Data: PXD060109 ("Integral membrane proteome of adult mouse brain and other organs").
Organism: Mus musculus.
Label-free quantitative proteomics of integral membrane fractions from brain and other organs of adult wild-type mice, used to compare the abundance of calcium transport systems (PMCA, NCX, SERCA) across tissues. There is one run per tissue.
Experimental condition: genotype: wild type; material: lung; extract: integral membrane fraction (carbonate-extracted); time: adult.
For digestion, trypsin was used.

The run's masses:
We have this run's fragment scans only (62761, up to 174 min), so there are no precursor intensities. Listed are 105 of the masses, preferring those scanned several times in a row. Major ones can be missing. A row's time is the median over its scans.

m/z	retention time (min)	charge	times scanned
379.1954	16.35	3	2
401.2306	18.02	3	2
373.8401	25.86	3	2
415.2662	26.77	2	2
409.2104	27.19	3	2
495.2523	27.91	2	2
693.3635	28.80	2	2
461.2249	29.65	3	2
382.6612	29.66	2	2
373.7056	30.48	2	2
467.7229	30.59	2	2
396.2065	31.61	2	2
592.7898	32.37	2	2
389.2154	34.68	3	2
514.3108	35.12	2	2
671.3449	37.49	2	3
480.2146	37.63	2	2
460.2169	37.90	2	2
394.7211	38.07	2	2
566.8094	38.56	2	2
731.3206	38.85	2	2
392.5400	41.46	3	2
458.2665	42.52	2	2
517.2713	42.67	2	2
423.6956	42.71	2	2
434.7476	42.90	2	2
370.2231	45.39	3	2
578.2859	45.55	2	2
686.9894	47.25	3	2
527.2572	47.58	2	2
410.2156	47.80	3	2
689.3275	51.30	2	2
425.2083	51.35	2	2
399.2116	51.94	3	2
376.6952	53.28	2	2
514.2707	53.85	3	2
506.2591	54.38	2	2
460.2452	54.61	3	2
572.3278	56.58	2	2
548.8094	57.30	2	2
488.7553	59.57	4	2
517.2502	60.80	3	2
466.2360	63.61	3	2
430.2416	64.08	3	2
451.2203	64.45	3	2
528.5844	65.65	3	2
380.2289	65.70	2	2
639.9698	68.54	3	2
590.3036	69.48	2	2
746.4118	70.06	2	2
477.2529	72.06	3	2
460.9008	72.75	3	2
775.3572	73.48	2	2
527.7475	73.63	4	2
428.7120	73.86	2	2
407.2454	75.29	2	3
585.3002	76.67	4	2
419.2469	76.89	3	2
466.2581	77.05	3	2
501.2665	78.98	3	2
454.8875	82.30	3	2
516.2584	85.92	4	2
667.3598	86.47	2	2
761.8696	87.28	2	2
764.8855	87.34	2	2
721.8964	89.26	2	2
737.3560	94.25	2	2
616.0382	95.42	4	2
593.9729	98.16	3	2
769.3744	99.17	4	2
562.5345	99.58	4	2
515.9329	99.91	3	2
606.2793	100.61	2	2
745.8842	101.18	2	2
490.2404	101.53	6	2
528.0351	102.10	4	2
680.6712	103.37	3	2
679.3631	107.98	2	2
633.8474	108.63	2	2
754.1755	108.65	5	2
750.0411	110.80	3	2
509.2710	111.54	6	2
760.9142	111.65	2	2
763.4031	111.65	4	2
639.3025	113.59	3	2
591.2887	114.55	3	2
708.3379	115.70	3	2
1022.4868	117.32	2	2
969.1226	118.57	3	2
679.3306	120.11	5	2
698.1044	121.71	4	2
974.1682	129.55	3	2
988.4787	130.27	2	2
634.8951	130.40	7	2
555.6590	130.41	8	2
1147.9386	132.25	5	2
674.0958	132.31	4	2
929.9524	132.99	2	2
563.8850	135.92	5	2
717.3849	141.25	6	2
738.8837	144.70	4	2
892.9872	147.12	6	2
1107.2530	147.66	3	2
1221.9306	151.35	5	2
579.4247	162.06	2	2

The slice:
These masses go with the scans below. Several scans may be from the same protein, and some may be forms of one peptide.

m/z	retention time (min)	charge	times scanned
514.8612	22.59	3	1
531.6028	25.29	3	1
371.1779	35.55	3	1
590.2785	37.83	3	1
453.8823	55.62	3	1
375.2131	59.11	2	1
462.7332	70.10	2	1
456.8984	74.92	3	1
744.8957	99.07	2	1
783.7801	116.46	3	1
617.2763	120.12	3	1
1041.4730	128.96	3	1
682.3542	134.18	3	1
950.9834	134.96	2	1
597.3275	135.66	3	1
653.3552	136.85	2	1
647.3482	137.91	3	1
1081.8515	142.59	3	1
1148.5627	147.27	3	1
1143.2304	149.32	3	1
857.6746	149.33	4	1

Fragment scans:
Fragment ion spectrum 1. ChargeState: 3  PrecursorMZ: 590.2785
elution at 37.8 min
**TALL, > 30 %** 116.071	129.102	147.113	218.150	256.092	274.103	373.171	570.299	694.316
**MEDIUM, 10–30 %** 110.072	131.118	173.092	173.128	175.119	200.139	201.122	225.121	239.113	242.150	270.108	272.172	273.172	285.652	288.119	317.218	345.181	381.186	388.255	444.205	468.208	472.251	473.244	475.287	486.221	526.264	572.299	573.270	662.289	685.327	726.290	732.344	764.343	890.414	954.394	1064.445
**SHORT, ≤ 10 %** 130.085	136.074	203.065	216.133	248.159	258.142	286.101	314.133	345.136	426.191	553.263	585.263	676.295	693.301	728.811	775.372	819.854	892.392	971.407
Potential peptides:
1. IQAATDSKDISNC(+57.02)M(+15.99)AK - 99%
Protein: Cell surface hyaluronidase (Cemip2, Q5FWI3)
Peak assignments: y1 +K (147.113), y2 +A (218.150), y6 (726.290), y8 +DI (954.394), y10^2 +SK (585.263), y12^2 +TD (693.301), y13^3 +A (486.221), y14^2 +A (764.343), b2 +IQ (242.150), y1-H2O (129.102), y1-NH3 (130.085), y2-H2O (200.139), y2-NH3 (201.122), y6-CH4SO (662.289), y7-CH4SO (775.372), y14-CH4SO^2 (732.344), y15-NH3^2 (819.854), b2-NH3 (225.121), b13-NH3^2 (694.316), internal ATD-H2O (270.108), internal ATD (288.119)

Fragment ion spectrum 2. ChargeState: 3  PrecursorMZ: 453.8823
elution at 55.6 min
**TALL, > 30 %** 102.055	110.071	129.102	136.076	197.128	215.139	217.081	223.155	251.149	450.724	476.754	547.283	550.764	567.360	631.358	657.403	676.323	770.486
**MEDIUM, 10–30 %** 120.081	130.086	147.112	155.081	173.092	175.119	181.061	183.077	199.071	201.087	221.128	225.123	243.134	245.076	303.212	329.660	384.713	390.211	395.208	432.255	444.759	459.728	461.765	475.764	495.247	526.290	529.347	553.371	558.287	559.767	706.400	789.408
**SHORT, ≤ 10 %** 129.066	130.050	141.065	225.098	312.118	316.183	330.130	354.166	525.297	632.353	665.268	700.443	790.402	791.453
Potential peptides:
1. DEYPSHPM(+15.99)VLR - 99%
Protein: Cell surface hyaluronidase (Cemip2, Q5FWI3)
Peak assignments: y1 +R (175.119), y5 (631.358), y5^2 (316.183), y6^2 +H (384.713), y8^2 +PS (476.754), y9^2 +Y (558.287), b2 +DE (245.076), y5-CH4SO (567.360), y7-CH4SO (791.453), y9-CH4SO^2 (526.290), a2 (217.081), immonium E (102.055), immonium H (110.071), immonium Y (136.076)

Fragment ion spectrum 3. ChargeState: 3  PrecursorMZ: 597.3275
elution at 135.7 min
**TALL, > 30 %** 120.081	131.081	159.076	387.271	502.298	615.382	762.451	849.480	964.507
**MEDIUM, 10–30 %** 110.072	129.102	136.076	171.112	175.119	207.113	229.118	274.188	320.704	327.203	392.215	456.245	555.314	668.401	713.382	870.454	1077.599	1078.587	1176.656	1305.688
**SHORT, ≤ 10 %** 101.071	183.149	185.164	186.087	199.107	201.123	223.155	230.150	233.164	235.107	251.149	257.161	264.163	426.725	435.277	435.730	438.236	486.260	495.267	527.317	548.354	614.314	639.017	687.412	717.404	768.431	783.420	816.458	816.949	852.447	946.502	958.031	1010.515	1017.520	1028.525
Potential peptides:
1. SAPTKEVLDSFLDLVR - 99%
Protein: Amino acid transporter (Slc1a5, Q3UFR4)
Peak assignments: y1 +R (175.119), y2 +V (274.188), y3 +L (387.271), y4 +D (502.298), y5 +L (615.382), y6 +F (762.451), y7 +S (849.480), y8 +D (964.507), y9 +L (1077.599), y10 +V (1176.656), y12^2 +KE (717.404), y14^2 +PT (816.458), b2 +SA (159.076), b6 (614.314), b7 +V (713.382), b10 +LDS (1028.525), y2-NH3 (257.161), y8-H2O (946.502), b10-H2O (1010.515), a2 (131.081), internal PT-CO (171.112), internal PT (199.107), internal EV-CO (201.123), internal SF-CO (207.113), internal EV (229.118), internal TK (230.150), internal SF (235.107), internal PTK (327.203), internal PTKE (456.245), internal PTKEV (555.314), internal PTKEVL (668.401), immonium F (120.081)

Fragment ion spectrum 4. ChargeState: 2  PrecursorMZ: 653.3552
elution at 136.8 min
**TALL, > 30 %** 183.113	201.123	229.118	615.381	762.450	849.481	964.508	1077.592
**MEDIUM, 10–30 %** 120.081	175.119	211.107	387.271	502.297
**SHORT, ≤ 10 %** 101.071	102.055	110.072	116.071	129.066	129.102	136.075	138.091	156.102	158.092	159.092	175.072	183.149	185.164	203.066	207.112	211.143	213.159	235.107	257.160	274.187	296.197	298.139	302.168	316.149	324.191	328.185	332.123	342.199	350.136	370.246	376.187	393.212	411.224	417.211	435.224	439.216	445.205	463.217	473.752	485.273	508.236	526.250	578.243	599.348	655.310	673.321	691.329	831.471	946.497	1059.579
Against scan 3, the neutral mass is about 484.26 Da lighter. Shared peaks include that scan's y2, y3, y4, y5, y6, y7, y8 and y9. Shifted by that mass: that scan's b7 to 229.118 (b2 here).
Potential peptides:
1. EVLDSFLDLVR - 99%
Protein: Amino acid transporter (Slc1a5, Q3UFR4)
Peak assignments: y1 +R (175.119), y2 +V (274.187), y3 +L (387.271), y4 +D (502.297), y5 +L (615.381), y6 +F (762.450), y7 +S (849.481), y8 +D (964.508), y9 +L (1077.592), b2 +EV (229.118), b3 +L (342.199), b6 +DSF (691.329), y1-NH3 (158.092), y2-NH3 (257.160), y3-NH3 (370.246), y4-NH3 (485.273), y7-H2O (831.471), y8-H2O (946.497), y8-H2O^2 (473.752), y9-H2O (1059.579), b2-H2O (211.107), b3-H2O (324.191), b4-H2O (439.216), b5-H2O (526.250), b6-H2O (673.321), a1 (102.055), a2 (201.123), internal DS-CO (175.072), internal VL-CO (185.164), internal DS (203.066), internal SF-CO (207.112), internal VL (213.159), internal SF (235.107), internal LDS-H2O (298.139), internal LDS (316.149), internal VLD (328.185), internal DSF-H2O (332.123), internal DSF (350.136), internal FLD (376.187), internal LDSF (463.217), immonium F (120.081)

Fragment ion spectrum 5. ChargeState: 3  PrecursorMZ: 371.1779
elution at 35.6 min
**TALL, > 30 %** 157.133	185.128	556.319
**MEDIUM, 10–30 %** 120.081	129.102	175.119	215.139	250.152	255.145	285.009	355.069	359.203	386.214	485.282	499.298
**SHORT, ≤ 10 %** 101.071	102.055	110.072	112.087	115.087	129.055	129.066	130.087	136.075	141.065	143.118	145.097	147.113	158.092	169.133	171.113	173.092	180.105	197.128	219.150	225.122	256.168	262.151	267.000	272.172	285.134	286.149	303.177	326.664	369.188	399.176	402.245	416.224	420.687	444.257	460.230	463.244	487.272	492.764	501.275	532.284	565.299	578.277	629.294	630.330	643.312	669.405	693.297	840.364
Potential peptides:
1. TAVFDDC(+57.02)RK - 90%
Protein: Syntaxin-binding protein 3 (Stxbp3, Q60770)
Peak assignments: y1 +K (147.113), y3 +C(+57.02)R (463.244), y4 +D (578.277), y5 +D (693.297), y6 +F (840.364), y6^2 (420.687), b2 +TA (173.092), y1-H2O (129.102), y1-NH3 (130.087), a2 (145.097), immonium R-NH3 (112.087), immonium F (120.081)

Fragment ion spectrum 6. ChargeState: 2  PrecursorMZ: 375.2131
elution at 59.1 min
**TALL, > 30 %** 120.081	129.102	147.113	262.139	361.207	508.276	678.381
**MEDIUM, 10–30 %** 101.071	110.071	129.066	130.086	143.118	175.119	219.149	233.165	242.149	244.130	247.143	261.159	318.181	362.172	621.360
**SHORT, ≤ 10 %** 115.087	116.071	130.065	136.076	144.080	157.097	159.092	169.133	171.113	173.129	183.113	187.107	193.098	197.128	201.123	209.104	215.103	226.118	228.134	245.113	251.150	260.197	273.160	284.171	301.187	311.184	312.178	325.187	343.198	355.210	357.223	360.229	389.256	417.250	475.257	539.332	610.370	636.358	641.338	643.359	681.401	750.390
Potential peptides:
1. AGLFVDK - 99%
Protein: Cell surface hyaluronidase (Cemip2, Q5FWI3)
Peak assignments: y1 +K (147.113), y2 +D (262.139), y3 +V (361.207), y4 +F (508.276), y5 +L (621.360), y5^2 (311.184), y6 +G (678.381), b2 +AG (129.066), b3 +L (242.149), y1-H2O (129.102), y1-NH3 (130.086), y2-H2O (244.130), y2-NH3 (245.113), y3-H2O (343.198), a2 (101.071), internal GL-CO (143.118), internal GL (171.113), internal VD-CO (187.107), internal VD (215.103), internal FV-CO (219.149), internal LF-CO (233.165), internal FV (247.143), internal LF (261.159), internal GLF (318.181), internal LFV (360.229), internal FVD (362.172), internal GLFV (417.250), internal LFVD (475.257), immonium F (120.081)

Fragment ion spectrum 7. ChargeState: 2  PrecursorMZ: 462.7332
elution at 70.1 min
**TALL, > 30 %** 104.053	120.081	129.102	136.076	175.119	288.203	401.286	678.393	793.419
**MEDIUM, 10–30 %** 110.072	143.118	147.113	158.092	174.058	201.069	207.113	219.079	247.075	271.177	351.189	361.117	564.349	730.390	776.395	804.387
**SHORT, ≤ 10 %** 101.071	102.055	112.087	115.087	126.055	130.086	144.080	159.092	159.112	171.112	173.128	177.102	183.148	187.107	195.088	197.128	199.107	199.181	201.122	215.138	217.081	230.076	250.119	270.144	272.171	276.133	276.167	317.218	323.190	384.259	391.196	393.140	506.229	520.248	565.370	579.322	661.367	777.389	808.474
Potential peptides:
1. MDNYLIR - 99%
Protein: Cell surface hyaluronidase (Cemip2, Q5FWI3)
Peak assignments: y1 +R (175.119), y2 +I (288.203), y3 +L (401.286), y4 +Y (564.349), y5 +N (678.393), y6 +D (793.419), b2 +MD (247.075), b3 +N (361.117), y1-NH3 (158.092), y2-NH3 (271.177), y3-NH3 (384.259), y5-NH3 (661.367), y6-NH3 (776.395), a2 (219.079), internal DN (230.076), internal NYL (391.196), internal DNY (393.140), immonium M (104.053), immonium R-NH3 (112.087), immonium Y (136.076)

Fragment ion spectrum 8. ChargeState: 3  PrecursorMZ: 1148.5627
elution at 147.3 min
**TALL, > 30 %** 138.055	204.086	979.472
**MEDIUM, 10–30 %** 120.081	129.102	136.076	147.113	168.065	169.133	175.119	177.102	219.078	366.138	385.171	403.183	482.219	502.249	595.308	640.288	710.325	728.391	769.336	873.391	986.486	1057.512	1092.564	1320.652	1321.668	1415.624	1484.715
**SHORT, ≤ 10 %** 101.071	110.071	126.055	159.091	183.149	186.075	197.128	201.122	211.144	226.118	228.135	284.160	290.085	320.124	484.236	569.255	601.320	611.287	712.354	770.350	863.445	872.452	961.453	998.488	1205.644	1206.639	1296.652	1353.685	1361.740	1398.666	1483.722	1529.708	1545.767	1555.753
Potential peptides:
1. GFDPVSTVLHELTFQAM(+15.99)AYDLLPIENDTYK - 90%
Protein: Syntaxin-binding protein 3 (Stxbp3, Q60770)
Peak assignments: y1 +K (147.113), y5 (640.288), y6 +E (769.336), y6^2 (385.171), y8 +PI (979.472), y9 +L (1092.564), y10 +L (1205.644), y11 +D (1320.652), y12 +Y (1483.722), b3 +GFD (320.124), y1-H2O (129.102), y8-H2O (961.453), a2 (177.102), internal PVS (284.160), internal PIEND (569.255), immonium Q (101.071), immonium H (110.071), immonium F (120.081), immonium Y (136.076), y10 isotope (1206.639), y12 isotope (1484.715)

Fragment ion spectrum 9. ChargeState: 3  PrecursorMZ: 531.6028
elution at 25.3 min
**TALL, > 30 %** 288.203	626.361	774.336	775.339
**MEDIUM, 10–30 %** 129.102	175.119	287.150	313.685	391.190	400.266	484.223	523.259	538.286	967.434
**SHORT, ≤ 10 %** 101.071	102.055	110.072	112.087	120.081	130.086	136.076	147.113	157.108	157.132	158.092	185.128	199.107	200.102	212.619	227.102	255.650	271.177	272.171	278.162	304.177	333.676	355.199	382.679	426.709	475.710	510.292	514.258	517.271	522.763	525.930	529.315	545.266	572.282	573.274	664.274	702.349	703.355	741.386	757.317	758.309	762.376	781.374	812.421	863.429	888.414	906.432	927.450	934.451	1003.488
Potential peptides:
1. FRPHQDADPEKPR - 99%
Protein: Cell surface hyaluronidase (Cemip2, Q5FWI3)
Peak assignments: y1 +R (175.119), y2 +P (272.171), y3 +K (400.266), y4 +E (529.315), y5 +P (626.361), y5^2 (313.685), y6 +D (741.386), y7 +A (812.421), y8 +D (927.450), b2 +FR (304.177), b4 +PH (538.286), b5^2 +Q (333.676), b6 +D (781.374), b6^2 (391.190), b7^2 +A (426.709), b8 +D (967.434), b8^2 (484.223), y1-H2O (157.108), y1-NH3 (158.092), b2-NH3 (287.150), b6-NH3^2 (382.679), b8-NH3^2 (475.710), a4 (510.292), precursor-NH3^3 (525.930), internal PE-CO (199.107), internal PE (227.102), internal PEK (355.199), immonium Q (101.071), immonium E (102.055), immonium H (110.072), immonium R-NH3 (112.087), immonium F (120.081)

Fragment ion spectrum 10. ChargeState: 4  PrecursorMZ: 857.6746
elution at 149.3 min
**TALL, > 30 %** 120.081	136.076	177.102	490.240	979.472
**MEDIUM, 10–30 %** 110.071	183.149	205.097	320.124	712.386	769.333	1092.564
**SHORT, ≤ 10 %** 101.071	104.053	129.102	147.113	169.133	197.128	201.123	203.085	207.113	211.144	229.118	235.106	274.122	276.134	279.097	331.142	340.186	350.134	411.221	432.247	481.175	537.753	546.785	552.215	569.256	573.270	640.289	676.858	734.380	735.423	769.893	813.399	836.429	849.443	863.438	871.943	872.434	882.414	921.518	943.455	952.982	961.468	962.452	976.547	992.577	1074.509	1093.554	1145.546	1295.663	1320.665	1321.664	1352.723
Compared with scan 8, the neutral mass is about 16.00 Da lighter. Recurring here: scan 8's b3, y1, y5, y6, y8, y9 and y11.
Potential peptides:
1. GFDPVSTVLHELTFQAMAYDLLPIENDTYK - 90%
Protein: Syntaxin-binding protein 3 (Stxbp3, Q60770)
Peak assignments: y1 +K (147.113), y3 +TY (411.221), y5 +ND (640.289), y6 +E (769.333), y7 +I (882.414), y8 +P (979.472), y8^2 (490.240), y9 +L (1092.564), y9^2 (546.785), y11 +DL (1320.665), b2 +GF (205.097), b3 +D (320.124), b12 (1295.663), b15^2 +TFQ (836.429), b16^2 +A (871.943), y1-H2O (129.102), y8-H2O (961.468), y8-NH3 (962.452), b16-NH3^2 (863.438), b24-NH3^2 (1321.664), a2 (177.102), internal PV-CO (169.133), internal LP-CO (183.149), internal PV (197.128), internal TV (201.123), internal AM (203.085), internal AY-CO (207.113), internal LP (211.144), internal DL (229.118), internal AY (235.106), internal AMA (274.122), internal FQ (276.134), internal YD (279.097), internal QAM (331.142), internal PIE (340.186), internal AYD (350.134), internal MAYD (481.175), internal PIEND (569.256), immonium Q (101.071), immonium M (104.053), immonium H (110.071), immonium F (120.081), immonium Y (136.076)

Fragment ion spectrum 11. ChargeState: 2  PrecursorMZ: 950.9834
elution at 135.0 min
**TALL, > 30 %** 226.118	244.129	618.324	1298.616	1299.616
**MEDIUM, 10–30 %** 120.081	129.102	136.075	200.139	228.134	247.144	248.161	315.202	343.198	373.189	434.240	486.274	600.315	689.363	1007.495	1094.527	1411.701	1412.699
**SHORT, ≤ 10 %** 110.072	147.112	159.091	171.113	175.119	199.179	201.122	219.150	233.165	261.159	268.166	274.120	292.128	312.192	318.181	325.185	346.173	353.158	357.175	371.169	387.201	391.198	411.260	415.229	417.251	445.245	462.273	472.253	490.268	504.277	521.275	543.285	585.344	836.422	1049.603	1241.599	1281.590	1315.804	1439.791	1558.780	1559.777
Potential peptides:
1. GSVVFLGFSGNFAPSWTK - 99%
Protein: Cell surface hyaluronidase (Cemip2, Q5FWI3)
Peak assignments: y1 +K (147.112), y2 +T (248.161), y3 +W (434.240), y4 +S (521.275), y5 +P (618.324), y6 +A (689.363), y9 +GNF (1007.495), y10 +S (1094.527), y11 +F (1241.599), y12 +G (1298.616), y13 +L (1411.701), y14 +F (1558.780), b3 +GSV (244.129), b4 +V (343.198), b5 +F (490.268), y1-H2O (129.102), y5-H2O (600.315), y12-NH3 (1281.590), b3-H2O (226.118), b4-H2O (325.185), b5-H2O (472.253), b6-H2O (585.344), a4 (315.202), a5 (462.273), internal LG (171.113), internal VF-CO (219.150), internal FL-CO (233.165), internal VF (247.144), internal FL (261.159), internal SW (274.120), internal GFS (292.128), internal FLG (318.181), internal PSW-H2O (353.158), internal PSW (371.169), internal VFLG (417.251), immonium F (120.081), immonium W (159.091), y12 isotope (1299.616), y13 isotope (1412.699), y14 isotope (1559.777)

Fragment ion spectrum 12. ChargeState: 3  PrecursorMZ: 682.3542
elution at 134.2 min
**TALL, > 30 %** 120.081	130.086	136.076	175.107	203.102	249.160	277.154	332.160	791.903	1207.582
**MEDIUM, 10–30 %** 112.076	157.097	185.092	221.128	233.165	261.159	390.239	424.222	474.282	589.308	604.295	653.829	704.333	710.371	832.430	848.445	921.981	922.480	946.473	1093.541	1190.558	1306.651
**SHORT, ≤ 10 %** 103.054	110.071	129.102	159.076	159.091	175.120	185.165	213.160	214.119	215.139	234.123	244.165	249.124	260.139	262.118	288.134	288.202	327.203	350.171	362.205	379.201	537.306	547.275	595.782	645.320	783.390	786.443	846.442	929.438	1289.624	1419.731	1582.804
Potential peptides:
1. TTFLYLVNFNKDDWIR - 99%
Protein: Cell surface hyaluronidase (Cemip2, Q5FWI3)
Peak assignments: y1 +R (175.120), y2 +I (288.202), y3 +W (474.282), y4 +D (589.308), y5 +D (704.333), y6 +K (832.430), y7 +N (946.473), y8 +F (1093.541), y8^2 (547.275), y9 +N (1207.582), y9^2 (604.295), y10 +V (1306.651), y10^2 (653.829), y11 +L (1419.731), y11^2 (710.371), y12 +Y (1582.804), y12^2 (791.903), y13^2 +L (848.445), y14^2 +F (921.981), b2 +TT (203.102), b3 +F (350.171), y7-NH3 (929.438), y9-NH3 (1190.558), y9-NH3^2 (595.782), y10-NH3 (1289.624), y10-NH3^2 (645.320), y12-NH3^2 (783.390), b2-H2O (185.092), b3-H2O (332.160), a2 (175.107), internal LV-CO (185.165), internal LV (213.160), internal VN (214.119), internal TF-CO (221.128), internal FL-CO (233.165), internal NF-CO (234.123), internal TF (249.124), internal LY-CO (249.160), internal FL (261.159), internal NF (262.118), internal LY (277.154), internal LVN (327.203), internal TFL (362.205), internal LYL (390.239), internal FLY (424.222), internal FLYL (537.306), immonium F (120.081), immonium Y (136.076), immonium W (159.091), y14^2 isotope (922.480)

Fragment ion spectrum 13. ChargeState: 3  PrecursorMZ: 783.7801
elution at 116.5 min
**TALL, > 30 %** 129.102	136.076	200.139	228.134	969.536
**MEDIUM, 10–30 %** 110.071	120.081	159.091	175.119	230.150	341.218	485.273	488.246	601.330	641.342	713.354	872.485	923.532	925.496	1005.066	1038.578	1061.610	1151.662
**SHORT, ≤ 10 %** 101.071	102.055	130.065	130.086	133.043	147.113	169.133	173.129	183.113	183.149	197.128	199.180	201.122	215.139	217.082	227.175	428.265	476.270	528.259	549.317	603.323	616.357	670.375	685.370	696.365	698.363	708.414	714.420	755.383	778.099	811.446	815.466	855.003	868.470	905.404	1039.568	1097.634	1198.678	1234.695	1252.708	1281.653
Potential peptides:
1. NILYHNLGLLTKPGTLLPTDR - 99%
Protein: Cell surface hyaluronidase (Cemip2, Q5FWI3)
Peak assignments: y1 +R (175.119), y4 +PTD (488.246), y5 +L (601.330), y6 +L (714.420), y7 +T (815.466), y8 +G (872.485), y9 +P (969.536), y9^2 (485.273), y10 +K (1097.634), y10^2 (549.317), y11 +T (1198.678), y16^2 (855.003), y17^2 +H (923.532), y18^2 +Y (1005.066), y18^3 (670.375), y19^2 +L (1061.610), b2 +NI (228.134), b3 +L (341.218), b5 +YH (641.342), b6 +N (755.383), b7 +L (868.470), b8 +G (925.496), b9 +L (1038.578), b10 +L (1151.662), b11 +T (1252.708), y9-H2O^2 (476.270), b11-H2O (1234.695), a2 (200.139), precursor-NH3^3 (778.099), internal LT-H2O (197.128), internal IL-CO (199.180), internal LT (215.139), internal TD (217.082), internal IL (227.175), internal TK (230.150), internal LYHN (528.259), immonium H (110.071), immonium Y (136.076)

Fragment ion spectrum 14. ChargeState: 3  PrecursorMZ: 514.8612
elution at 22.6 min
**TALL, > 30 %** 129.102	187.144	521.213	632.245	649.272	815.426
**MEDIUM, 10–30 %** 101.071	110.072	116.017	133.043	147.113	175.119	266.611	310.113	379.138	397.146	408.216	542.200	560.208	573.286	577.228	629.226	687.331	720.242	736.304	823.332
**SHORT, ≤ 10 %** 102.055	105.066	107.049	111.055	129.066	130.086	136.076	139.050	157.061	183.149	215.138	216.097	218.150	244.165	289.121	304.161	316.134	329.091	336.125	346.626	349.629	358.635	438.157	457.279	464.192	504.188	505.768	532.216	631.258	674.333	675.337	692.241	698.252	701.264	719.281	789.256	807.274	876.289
Potential peptides:
1. DGHSYC(+57.02)SSQGC(+57.02)ER - 99%
Protein: Cell surface hyaluronidase (Cemip2, Q5FWI3)
Peak assignments: y1 +R (175.119), y2 +E (304.161), y3 +C(+57.02) (464.192), y4 +G (521.213), y5 +Q (649.272), y6 +S (736.304), y7 +S (823.332), b3 +DGH (310.113), b4 +S (397.146), b5 +Y (560.208), b6 +C(+57.02) (720.242), b7 +S (807.274), y4-NH3 (504.188), y5-H2O (631.258), y5-NH3 (632.245), y5-H2O^2 (316.134), y6-NH3 (719.281), b4-H2O (379.138), b5-H2O (542.200), b7-H2O (789.256), b8-H2O (876.289), a5 (532.216), a6 (692.241), internal SQ (216.097), immonium Q (101.071), immonium E (102.055), immonium H (110.072), immonium C(cam) (133.043), immonium Y (136.076)

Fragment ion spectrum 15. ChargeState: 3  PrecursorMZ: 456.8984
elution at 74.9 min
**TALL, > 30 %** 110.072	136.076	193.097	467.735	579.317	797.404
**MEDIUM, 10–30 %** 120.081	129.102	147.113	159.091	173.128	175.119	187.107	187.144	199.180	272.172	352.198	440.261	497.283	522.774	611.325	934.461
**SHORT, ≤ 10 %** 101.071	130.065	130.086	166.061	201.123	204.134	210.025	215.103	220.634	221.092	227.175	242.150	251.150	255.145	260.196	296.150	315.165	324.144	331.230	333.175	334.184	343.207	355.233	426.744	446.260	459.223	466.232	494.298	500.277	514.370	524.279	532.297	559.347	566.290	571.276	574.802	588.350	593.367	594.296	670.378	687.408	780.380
Potential peptides:
1. GYTIHWNGPAPR - 99%
Protein: Cell surface hyaluronidase (Cemip2, Q5FWI3)
Peak assignments: y1 +R (175.119), y2 +P (272.172), y3 +A (343.207), y4 +P (440.261), y4^2 (220.634), y5 +G (497.283), y6 +N (611.325), y7 +W (797.404), y8 +H (934.461), y8^2 (467.735), y9^2 +I (524.279), y10^2 +T (574.802), b2 +GY (221.092), y2-NH3 (255.145), y6-NH3 (594.296), y7-NH3 (780.380), y8-NH3^2 (459.223), y10-NH3^2 (566.290), a2 (193.097), internal IH (251.150), internal HW-CO (296.150), internal HW (324.144), internal TIH-H2O (334.184), internal TIH (352.198), immonium H (110.072), immonium Y (136.076), immonium W (159.091)
Probable co-eluting peptide: IIQLIEGK (2+), giving y1 (147.113), y2 (204.134), b2 (227.175), y3 (333.175), b3 (355.233), y4 (446.260), y5 (559.347)

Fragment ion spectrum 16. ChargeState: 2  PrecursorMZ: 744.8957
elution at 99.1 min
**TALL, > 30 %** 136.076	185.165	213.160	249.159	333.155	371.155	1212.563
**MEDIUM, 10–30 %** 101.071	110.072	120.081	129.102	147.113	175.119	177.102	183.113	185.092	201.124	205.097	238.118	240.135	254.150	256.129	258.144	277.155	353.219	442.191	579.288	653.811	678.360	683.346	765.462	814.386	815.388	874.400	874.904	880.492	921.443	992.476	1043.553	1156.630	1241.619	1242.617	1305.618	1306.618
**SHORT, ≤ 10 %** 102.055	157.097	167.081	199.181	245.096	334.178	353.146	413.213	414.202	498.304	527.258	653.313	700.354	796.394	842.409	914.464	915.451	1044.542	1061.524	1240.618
Potential peptides:
1. GFQIYDGPIHLTK - 99%
Protein: Cell surface hyaluronidase (Cemip2, Q5FWI3)
Peak assignments: y1 +K (147.113), y4 +HLT (498.304), y7 +GPI (765.462), y8 +D (880.492), y9 +Y (1043.553), y10 +I (1156.630), b2 +GF (205.097), b3 +Q (333.155), y1-H2O (129.102), a2 (177.102), immonium Q (101.071), immonium H (110.072), immonium F (120.081), immonium Y (136.076)

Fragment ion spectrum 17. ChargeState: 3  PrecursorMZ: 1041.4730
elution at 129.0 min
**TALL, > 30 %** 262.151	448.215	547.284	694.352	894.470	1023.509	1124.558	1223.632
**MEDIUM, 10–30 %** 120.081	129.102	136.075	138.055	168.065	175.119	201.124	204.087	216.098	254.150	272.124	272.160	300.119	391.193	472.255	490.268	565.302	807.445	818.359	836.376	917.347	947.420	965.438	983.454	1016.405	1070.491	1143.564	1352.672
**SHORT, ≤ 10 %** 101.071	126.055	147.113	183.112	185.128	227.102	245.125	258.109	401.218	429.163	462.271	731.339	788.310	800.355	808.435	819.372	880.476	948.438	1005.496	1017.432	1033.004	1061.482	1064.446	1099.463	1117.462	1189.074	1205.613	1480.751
Potential peptides:
1. GLTFASDGSFPSDEGSSQEVTESLFVGESR - 99%
Protein: Cell surface hyaluronidase (Cemip2, Q5FWI3)
Peak assignments: y1 +R (175.119), y2 +S (262.151), y3 +E (391.193), y4 +G (448.215), y5 +V (547.284), y6 +F (694.352), y7 +L (807.445), y8 +S (894.470), y9 +E (1023.509), y10 +T (1124.558), y11 +V (1223.632), y12 +E (1352.672), y20^2 (1070.491), b3 +GLT (272.160), b5 +FA (490.268), b9 (836.376), b10 +F (983.454), y2-NH3 (245.125), y4-NH3^2 (216.098), y9-H2O (1005.496), y11-H2O (1205.613), y20-H2O^2 (1061.482), b3-H2O (254.150), b4-H2O (401.218), b5-H2O (472.255), b8-H2O (731.339), b9-H2O (818.359), b10-H2O (965.438), a5 (462.271), internal VT-H2O (183.112), internal VT (201.124), internal QE (258.109), internal PSD (300.119), internal PSDE (429.163), immonium Q (101.071), immonium F (120.081)

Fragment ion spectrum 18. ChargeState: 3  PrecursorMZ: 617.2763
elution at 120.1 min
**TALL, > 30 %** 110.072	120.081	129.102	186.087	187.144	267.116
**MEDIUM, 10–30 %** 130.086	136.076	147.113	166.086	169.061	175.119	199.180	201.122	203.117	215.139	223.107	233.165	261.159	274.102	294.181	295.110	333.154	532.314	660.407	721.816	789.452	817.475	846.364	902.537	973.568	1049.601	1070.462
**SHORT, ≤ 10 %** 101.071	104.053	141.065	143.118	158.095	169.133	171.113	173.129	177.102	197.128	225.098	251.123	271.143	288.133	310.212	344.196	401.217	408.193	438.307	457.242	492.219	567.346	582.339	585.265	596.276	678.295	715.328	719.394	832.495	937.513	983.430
Potential peptides:
1. M(+15.99)FLSADVSHMEEYFK - 99%
Protein: Cell surface hyaluronidase (Cemip2, Q5FWI3)
Peak assignments: y1 +K (147.113), y2 +F (294.181), y3 +Y (457.242), y5 +EE (715.328), y6 +M (846.364), y7 +H (983.430), y7^2 (492.219), y8 +S (1070.462), y9^2 +V (585.265), y11^2 +AD (678.295), y12^2 +S (721.816), b2 +M(+15.99)F (295.110), b3 +L (408.193), y1-H2O (129.102), y1-NH3 (130.086), b3-CH4SO (344.196), a2 (267.116), internal SAD (274.102), immonium M (104.053), immonium H (110.072), immonium F (120.081), immonium Y (136.076)

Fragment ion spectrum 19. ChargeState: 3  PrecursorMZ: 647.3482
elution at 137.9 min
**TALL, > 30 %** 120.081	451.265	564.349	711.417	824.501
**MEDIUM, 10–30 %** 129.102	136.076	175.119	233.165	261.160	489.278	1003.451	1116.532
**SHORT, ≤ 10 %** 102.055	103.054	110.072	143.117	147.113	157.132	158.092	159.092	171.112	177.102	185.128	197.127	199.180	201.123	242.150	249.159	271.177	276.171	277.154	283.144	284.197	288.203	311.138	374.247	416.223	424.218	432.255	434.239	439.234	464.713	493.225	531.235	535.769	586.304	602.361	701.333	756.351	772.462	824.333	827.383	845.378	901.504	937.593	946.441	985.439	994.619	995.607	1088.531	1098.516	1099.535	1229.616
Potential peptides:
1. KFYFDSGTGLLFLYLR - 99%
Protein: Cell surface hyaluronidase (Cemip2, Q5FWI3)
Peak assignments: y1 +R (175.119), y2 +L (288.203), y3 +Y (451.265), y4 +L (564.349), y5 +F (711.417), y6 +L (824.501), y7 +L (937.593), b2 +KF (276.171), b3 +Y (439.234), b4 +F (586.304), b5 +D (701.333), b7 +SG (845.378), b9 +TG (1003.451), b10 +L (1116.532), b11 +L (1229.616), y1-NH3 (158.092), y2-NH3 (271.177), y3-NH3 (434.239), b8-H2O^2 (464.713), b9-H2O (985.439), b9-H2O^2 (493.225), b10-H2O (1098.516), internal GL-CO (143.117), internal GL (171.112), internal LF-CO (233.165), internal LY-CO (249.159), internal LF (261.160), internal LY (277.154), internal FY-CO (283.144), internal GLL (284.197), internal FY (311.138), immonium F (120.081), immonium Y (136.076)

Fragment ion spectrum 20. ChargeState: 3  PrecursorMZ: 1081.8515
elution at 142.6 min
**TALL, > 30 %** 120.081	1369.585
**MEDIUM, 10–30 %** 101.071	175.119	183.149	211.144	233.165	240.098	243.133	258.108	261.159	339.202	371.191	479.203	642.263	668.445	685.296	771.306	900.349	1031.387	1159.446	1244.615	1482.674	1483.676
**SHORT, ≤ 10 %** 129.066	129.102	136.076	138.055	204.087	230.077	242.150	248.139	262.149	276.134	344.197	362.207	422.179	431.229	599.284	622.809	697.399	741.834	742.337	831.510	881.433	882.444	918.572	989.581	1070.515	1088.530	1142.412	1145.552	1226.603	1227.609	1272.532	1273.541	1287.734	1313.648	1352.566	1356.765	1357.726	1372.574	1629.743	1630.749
Potential peptides:
1. LFTSPDEQGLGVLEQFLPLQMEEYGC(+57.02)SR - 99%
Protein: Cell surface hyaluronidase (Cemip2, Q5FWI3)
Peak assignments: y1 +R (175.119), y2 +S (262.149), y3 +C(+57.02) (422.179), y4 +G (479.203), y5 +Y (642.263), y6 +E (771.306), y7 +E (900.349), y8 +M (1031.387), y9 +Q (1159.446), y10 +L (1272.532), y11 +P (1369.585), y11^2 (685.296), y12 +L (1482.674), y12^2 (741.834), y13 +F (1629.743), y21^2 (1227.609), b2 +LF (261.159), b3 +T (362.207), b10 (1088.530), b11 +G (1145.552), b12 +V (1244.615), y9-NH3 (1142.412), y11-NH3 (1352.566), y26-NH3^2 (1483.676), b3-H2O (344.197), b4-H2O (431.229), b10-H2O (1070.515), b12-H2O (1226.603), a2 (233.165), internal LP-CO (183.149), internal LP (211.144), internal EQ-H2O (240.098), internal LQ (242.150), internal LE (243.133), internal QF-CO (248.139), internal EQ (258.108), internal QF (276.134), internal PLQ (339.202), internal LEQ (371.191), internal PLQME (599.284), immonium Q (101.071), immonium F (120.081), immonium Y (136.076), y12^2 isotope (742.337), y10 isotope (1273.541), y13 isotope (1630.749)

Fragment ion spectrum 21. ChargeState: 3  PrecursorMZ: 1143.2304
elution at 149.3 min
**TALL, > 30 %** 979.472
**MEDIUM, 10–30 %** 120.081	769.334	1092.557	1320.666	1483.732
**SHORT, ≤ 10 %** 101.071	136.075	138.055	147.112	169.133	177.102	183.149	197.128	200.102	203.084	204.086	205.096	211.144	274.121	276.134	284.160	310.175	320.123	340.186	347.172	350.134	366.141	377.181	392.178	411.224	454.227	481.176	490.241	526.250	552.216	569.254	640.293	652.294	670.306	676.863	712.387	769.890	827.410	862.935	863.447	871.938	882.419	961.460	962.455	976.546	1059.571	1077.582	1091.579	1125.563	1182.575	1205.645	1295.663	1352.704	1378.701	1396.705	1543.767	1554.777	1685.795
Same neutral mass as scan 10, at another charge and at about the same time. The peaks in common include scan 10's y3, y5, y6, y7, y8, y8^2, y9 and y11.
Potential peptides:
1. GFDPVSTVLHELTFQAMAYDLLPIENDTYK - 99%
Protein: Syntaxin-binding protein 3 (Stxbp3, Q60770)
Peak assignments: y1 +K (147.112), y2 +Y (310.175), y3 +T (411.224), y4 +D (526.250), y5 +N (640.293), y6 +E (769.334), y7 +I (882.419), y8 +P (979.472), y8^2 (490.241), y9 +L (1092.557), y10 +L (1205.645), y11 +D (1320.666), y12 +Y (1483.732), y13 +A (1554.777), y14 +M (1685.795), b2 +GF (205.096), b3 +D (320.123), b11 (1182.575), b12 +L (1295.663), b13 +T (1396.705), b14 +F (1543.767), b16^2 +QA (871.938), y8-H2O (961.460), y8-NH3 (962.455), b13-H2O (1378.701), b15-H2O^2 (827.410), b16-H2O^2 (862.935), a2 (177.102), internal PV-CO (169.133), internal LP-CO (183.149), internal PV (197.128), internal QA (200.102), internal AM (203.084), internal LP (211.144), internal AMA (274.121), internal FQ (276.134), internal PVS (284.160), internal PIE (340.186), internal FQA (347.172), internal AYD (350.134), internal TFQ (377.181), internal YDL (392.178), internal PIEN (454.227), internal MAYD (481.176), internal PIEND (569.254), internal PIENDT (670.306), immonium Q (101.071), immonium F (120.081), immonium Y (136.075)

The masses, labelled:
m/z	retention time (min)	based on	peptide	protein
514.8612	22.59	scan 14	DGHSYC(+57.02)SSQGC(+57.02)ER	Cemip2
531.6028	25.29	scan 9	FRPHQDADPEKPR	Cemip2
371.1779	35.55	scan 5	TAVFDDC(+57.02)RK	Stxbp3
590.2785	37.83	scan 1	IQAATDSKDISNC(+57.02)M(+15.99)AK	Cemip2
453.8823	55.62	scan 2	DEYPSHPM(+15.99)VLR	Cemip2
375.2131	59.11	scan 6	AGLFVDK	Cemip2
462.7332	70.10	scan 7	MDNYLIR	Cemip2
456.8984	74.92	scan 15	GYTIHWNGPAPR	Cemip2
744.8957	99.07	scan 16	GFQIYDGPIHLTK	Cemip2
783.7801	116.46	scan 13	NILYHNLGLLTKPGTLLPTDR	Cemip2
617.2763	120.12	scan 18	M(+15.99)FLSADVSHMEEYFK	Cemip2
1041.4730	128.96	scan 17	GLTFASDGSFPSDEGSSQEVTESLFVGESR	Cemip2
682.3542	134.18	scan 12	TTFLYLVNFNKDDWIR	Cemip2
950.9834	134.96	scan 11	GSVVFLGFSGNFAPSWTK	Cemip2
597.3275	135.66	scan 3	SAPTKEVLDSFLDLVR	Slc1a5
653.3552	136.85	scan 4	EVLDSFLDLVR	Slc1a5
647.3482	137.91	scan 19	KFYFDSGTGLLFLYLR	Cemip2
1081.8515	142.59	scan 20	LFTSPDEQGLGVLEQFLPLQMEEYGC(+57.02)SR	Cemip2
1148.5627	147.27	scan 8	GFDPVSTVLHELTFQAM(+15.99)AYDLLPIENDTYK	Stxbp3
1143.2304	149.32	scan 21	GFDPVSTVLHELTFQAMAYDLLPIENDTYK	Stxbp3
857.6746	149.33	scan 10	GFDPVSTVLHELTFQAMAYDLLPIENDTYK	Stxbp3

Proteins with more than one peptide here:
- Scans 1, 2, 6, 7, 9, 11, 12, 13, 14, 15, 16, 17, 18, 19 and 20: 15 peptides of Cell surface hyaluronidase (Cemip2, Q5FWI3). These scans cover residues 615-635, 727-733, 757-769, 807-836, 870-882, 968-974, 1013-1023, 1043-1070, 1118-1133, 1139-1151, 1154-1169, 1264-1278 and 1319-1364 of its 1383 residues.
- Scans 3 and 4: 2 peptides of Amino acid transporter (Slc1a5, Q3UFR4). These scans cover residues 177-192 of its 555 residues.
- Scans 5, 8, 10 and 21: 2 peptides of Syntaxin-binding protein 3 (Stxbp3, Q60770). These scans cover residues 20-28 and 241-270 of its 592 residues.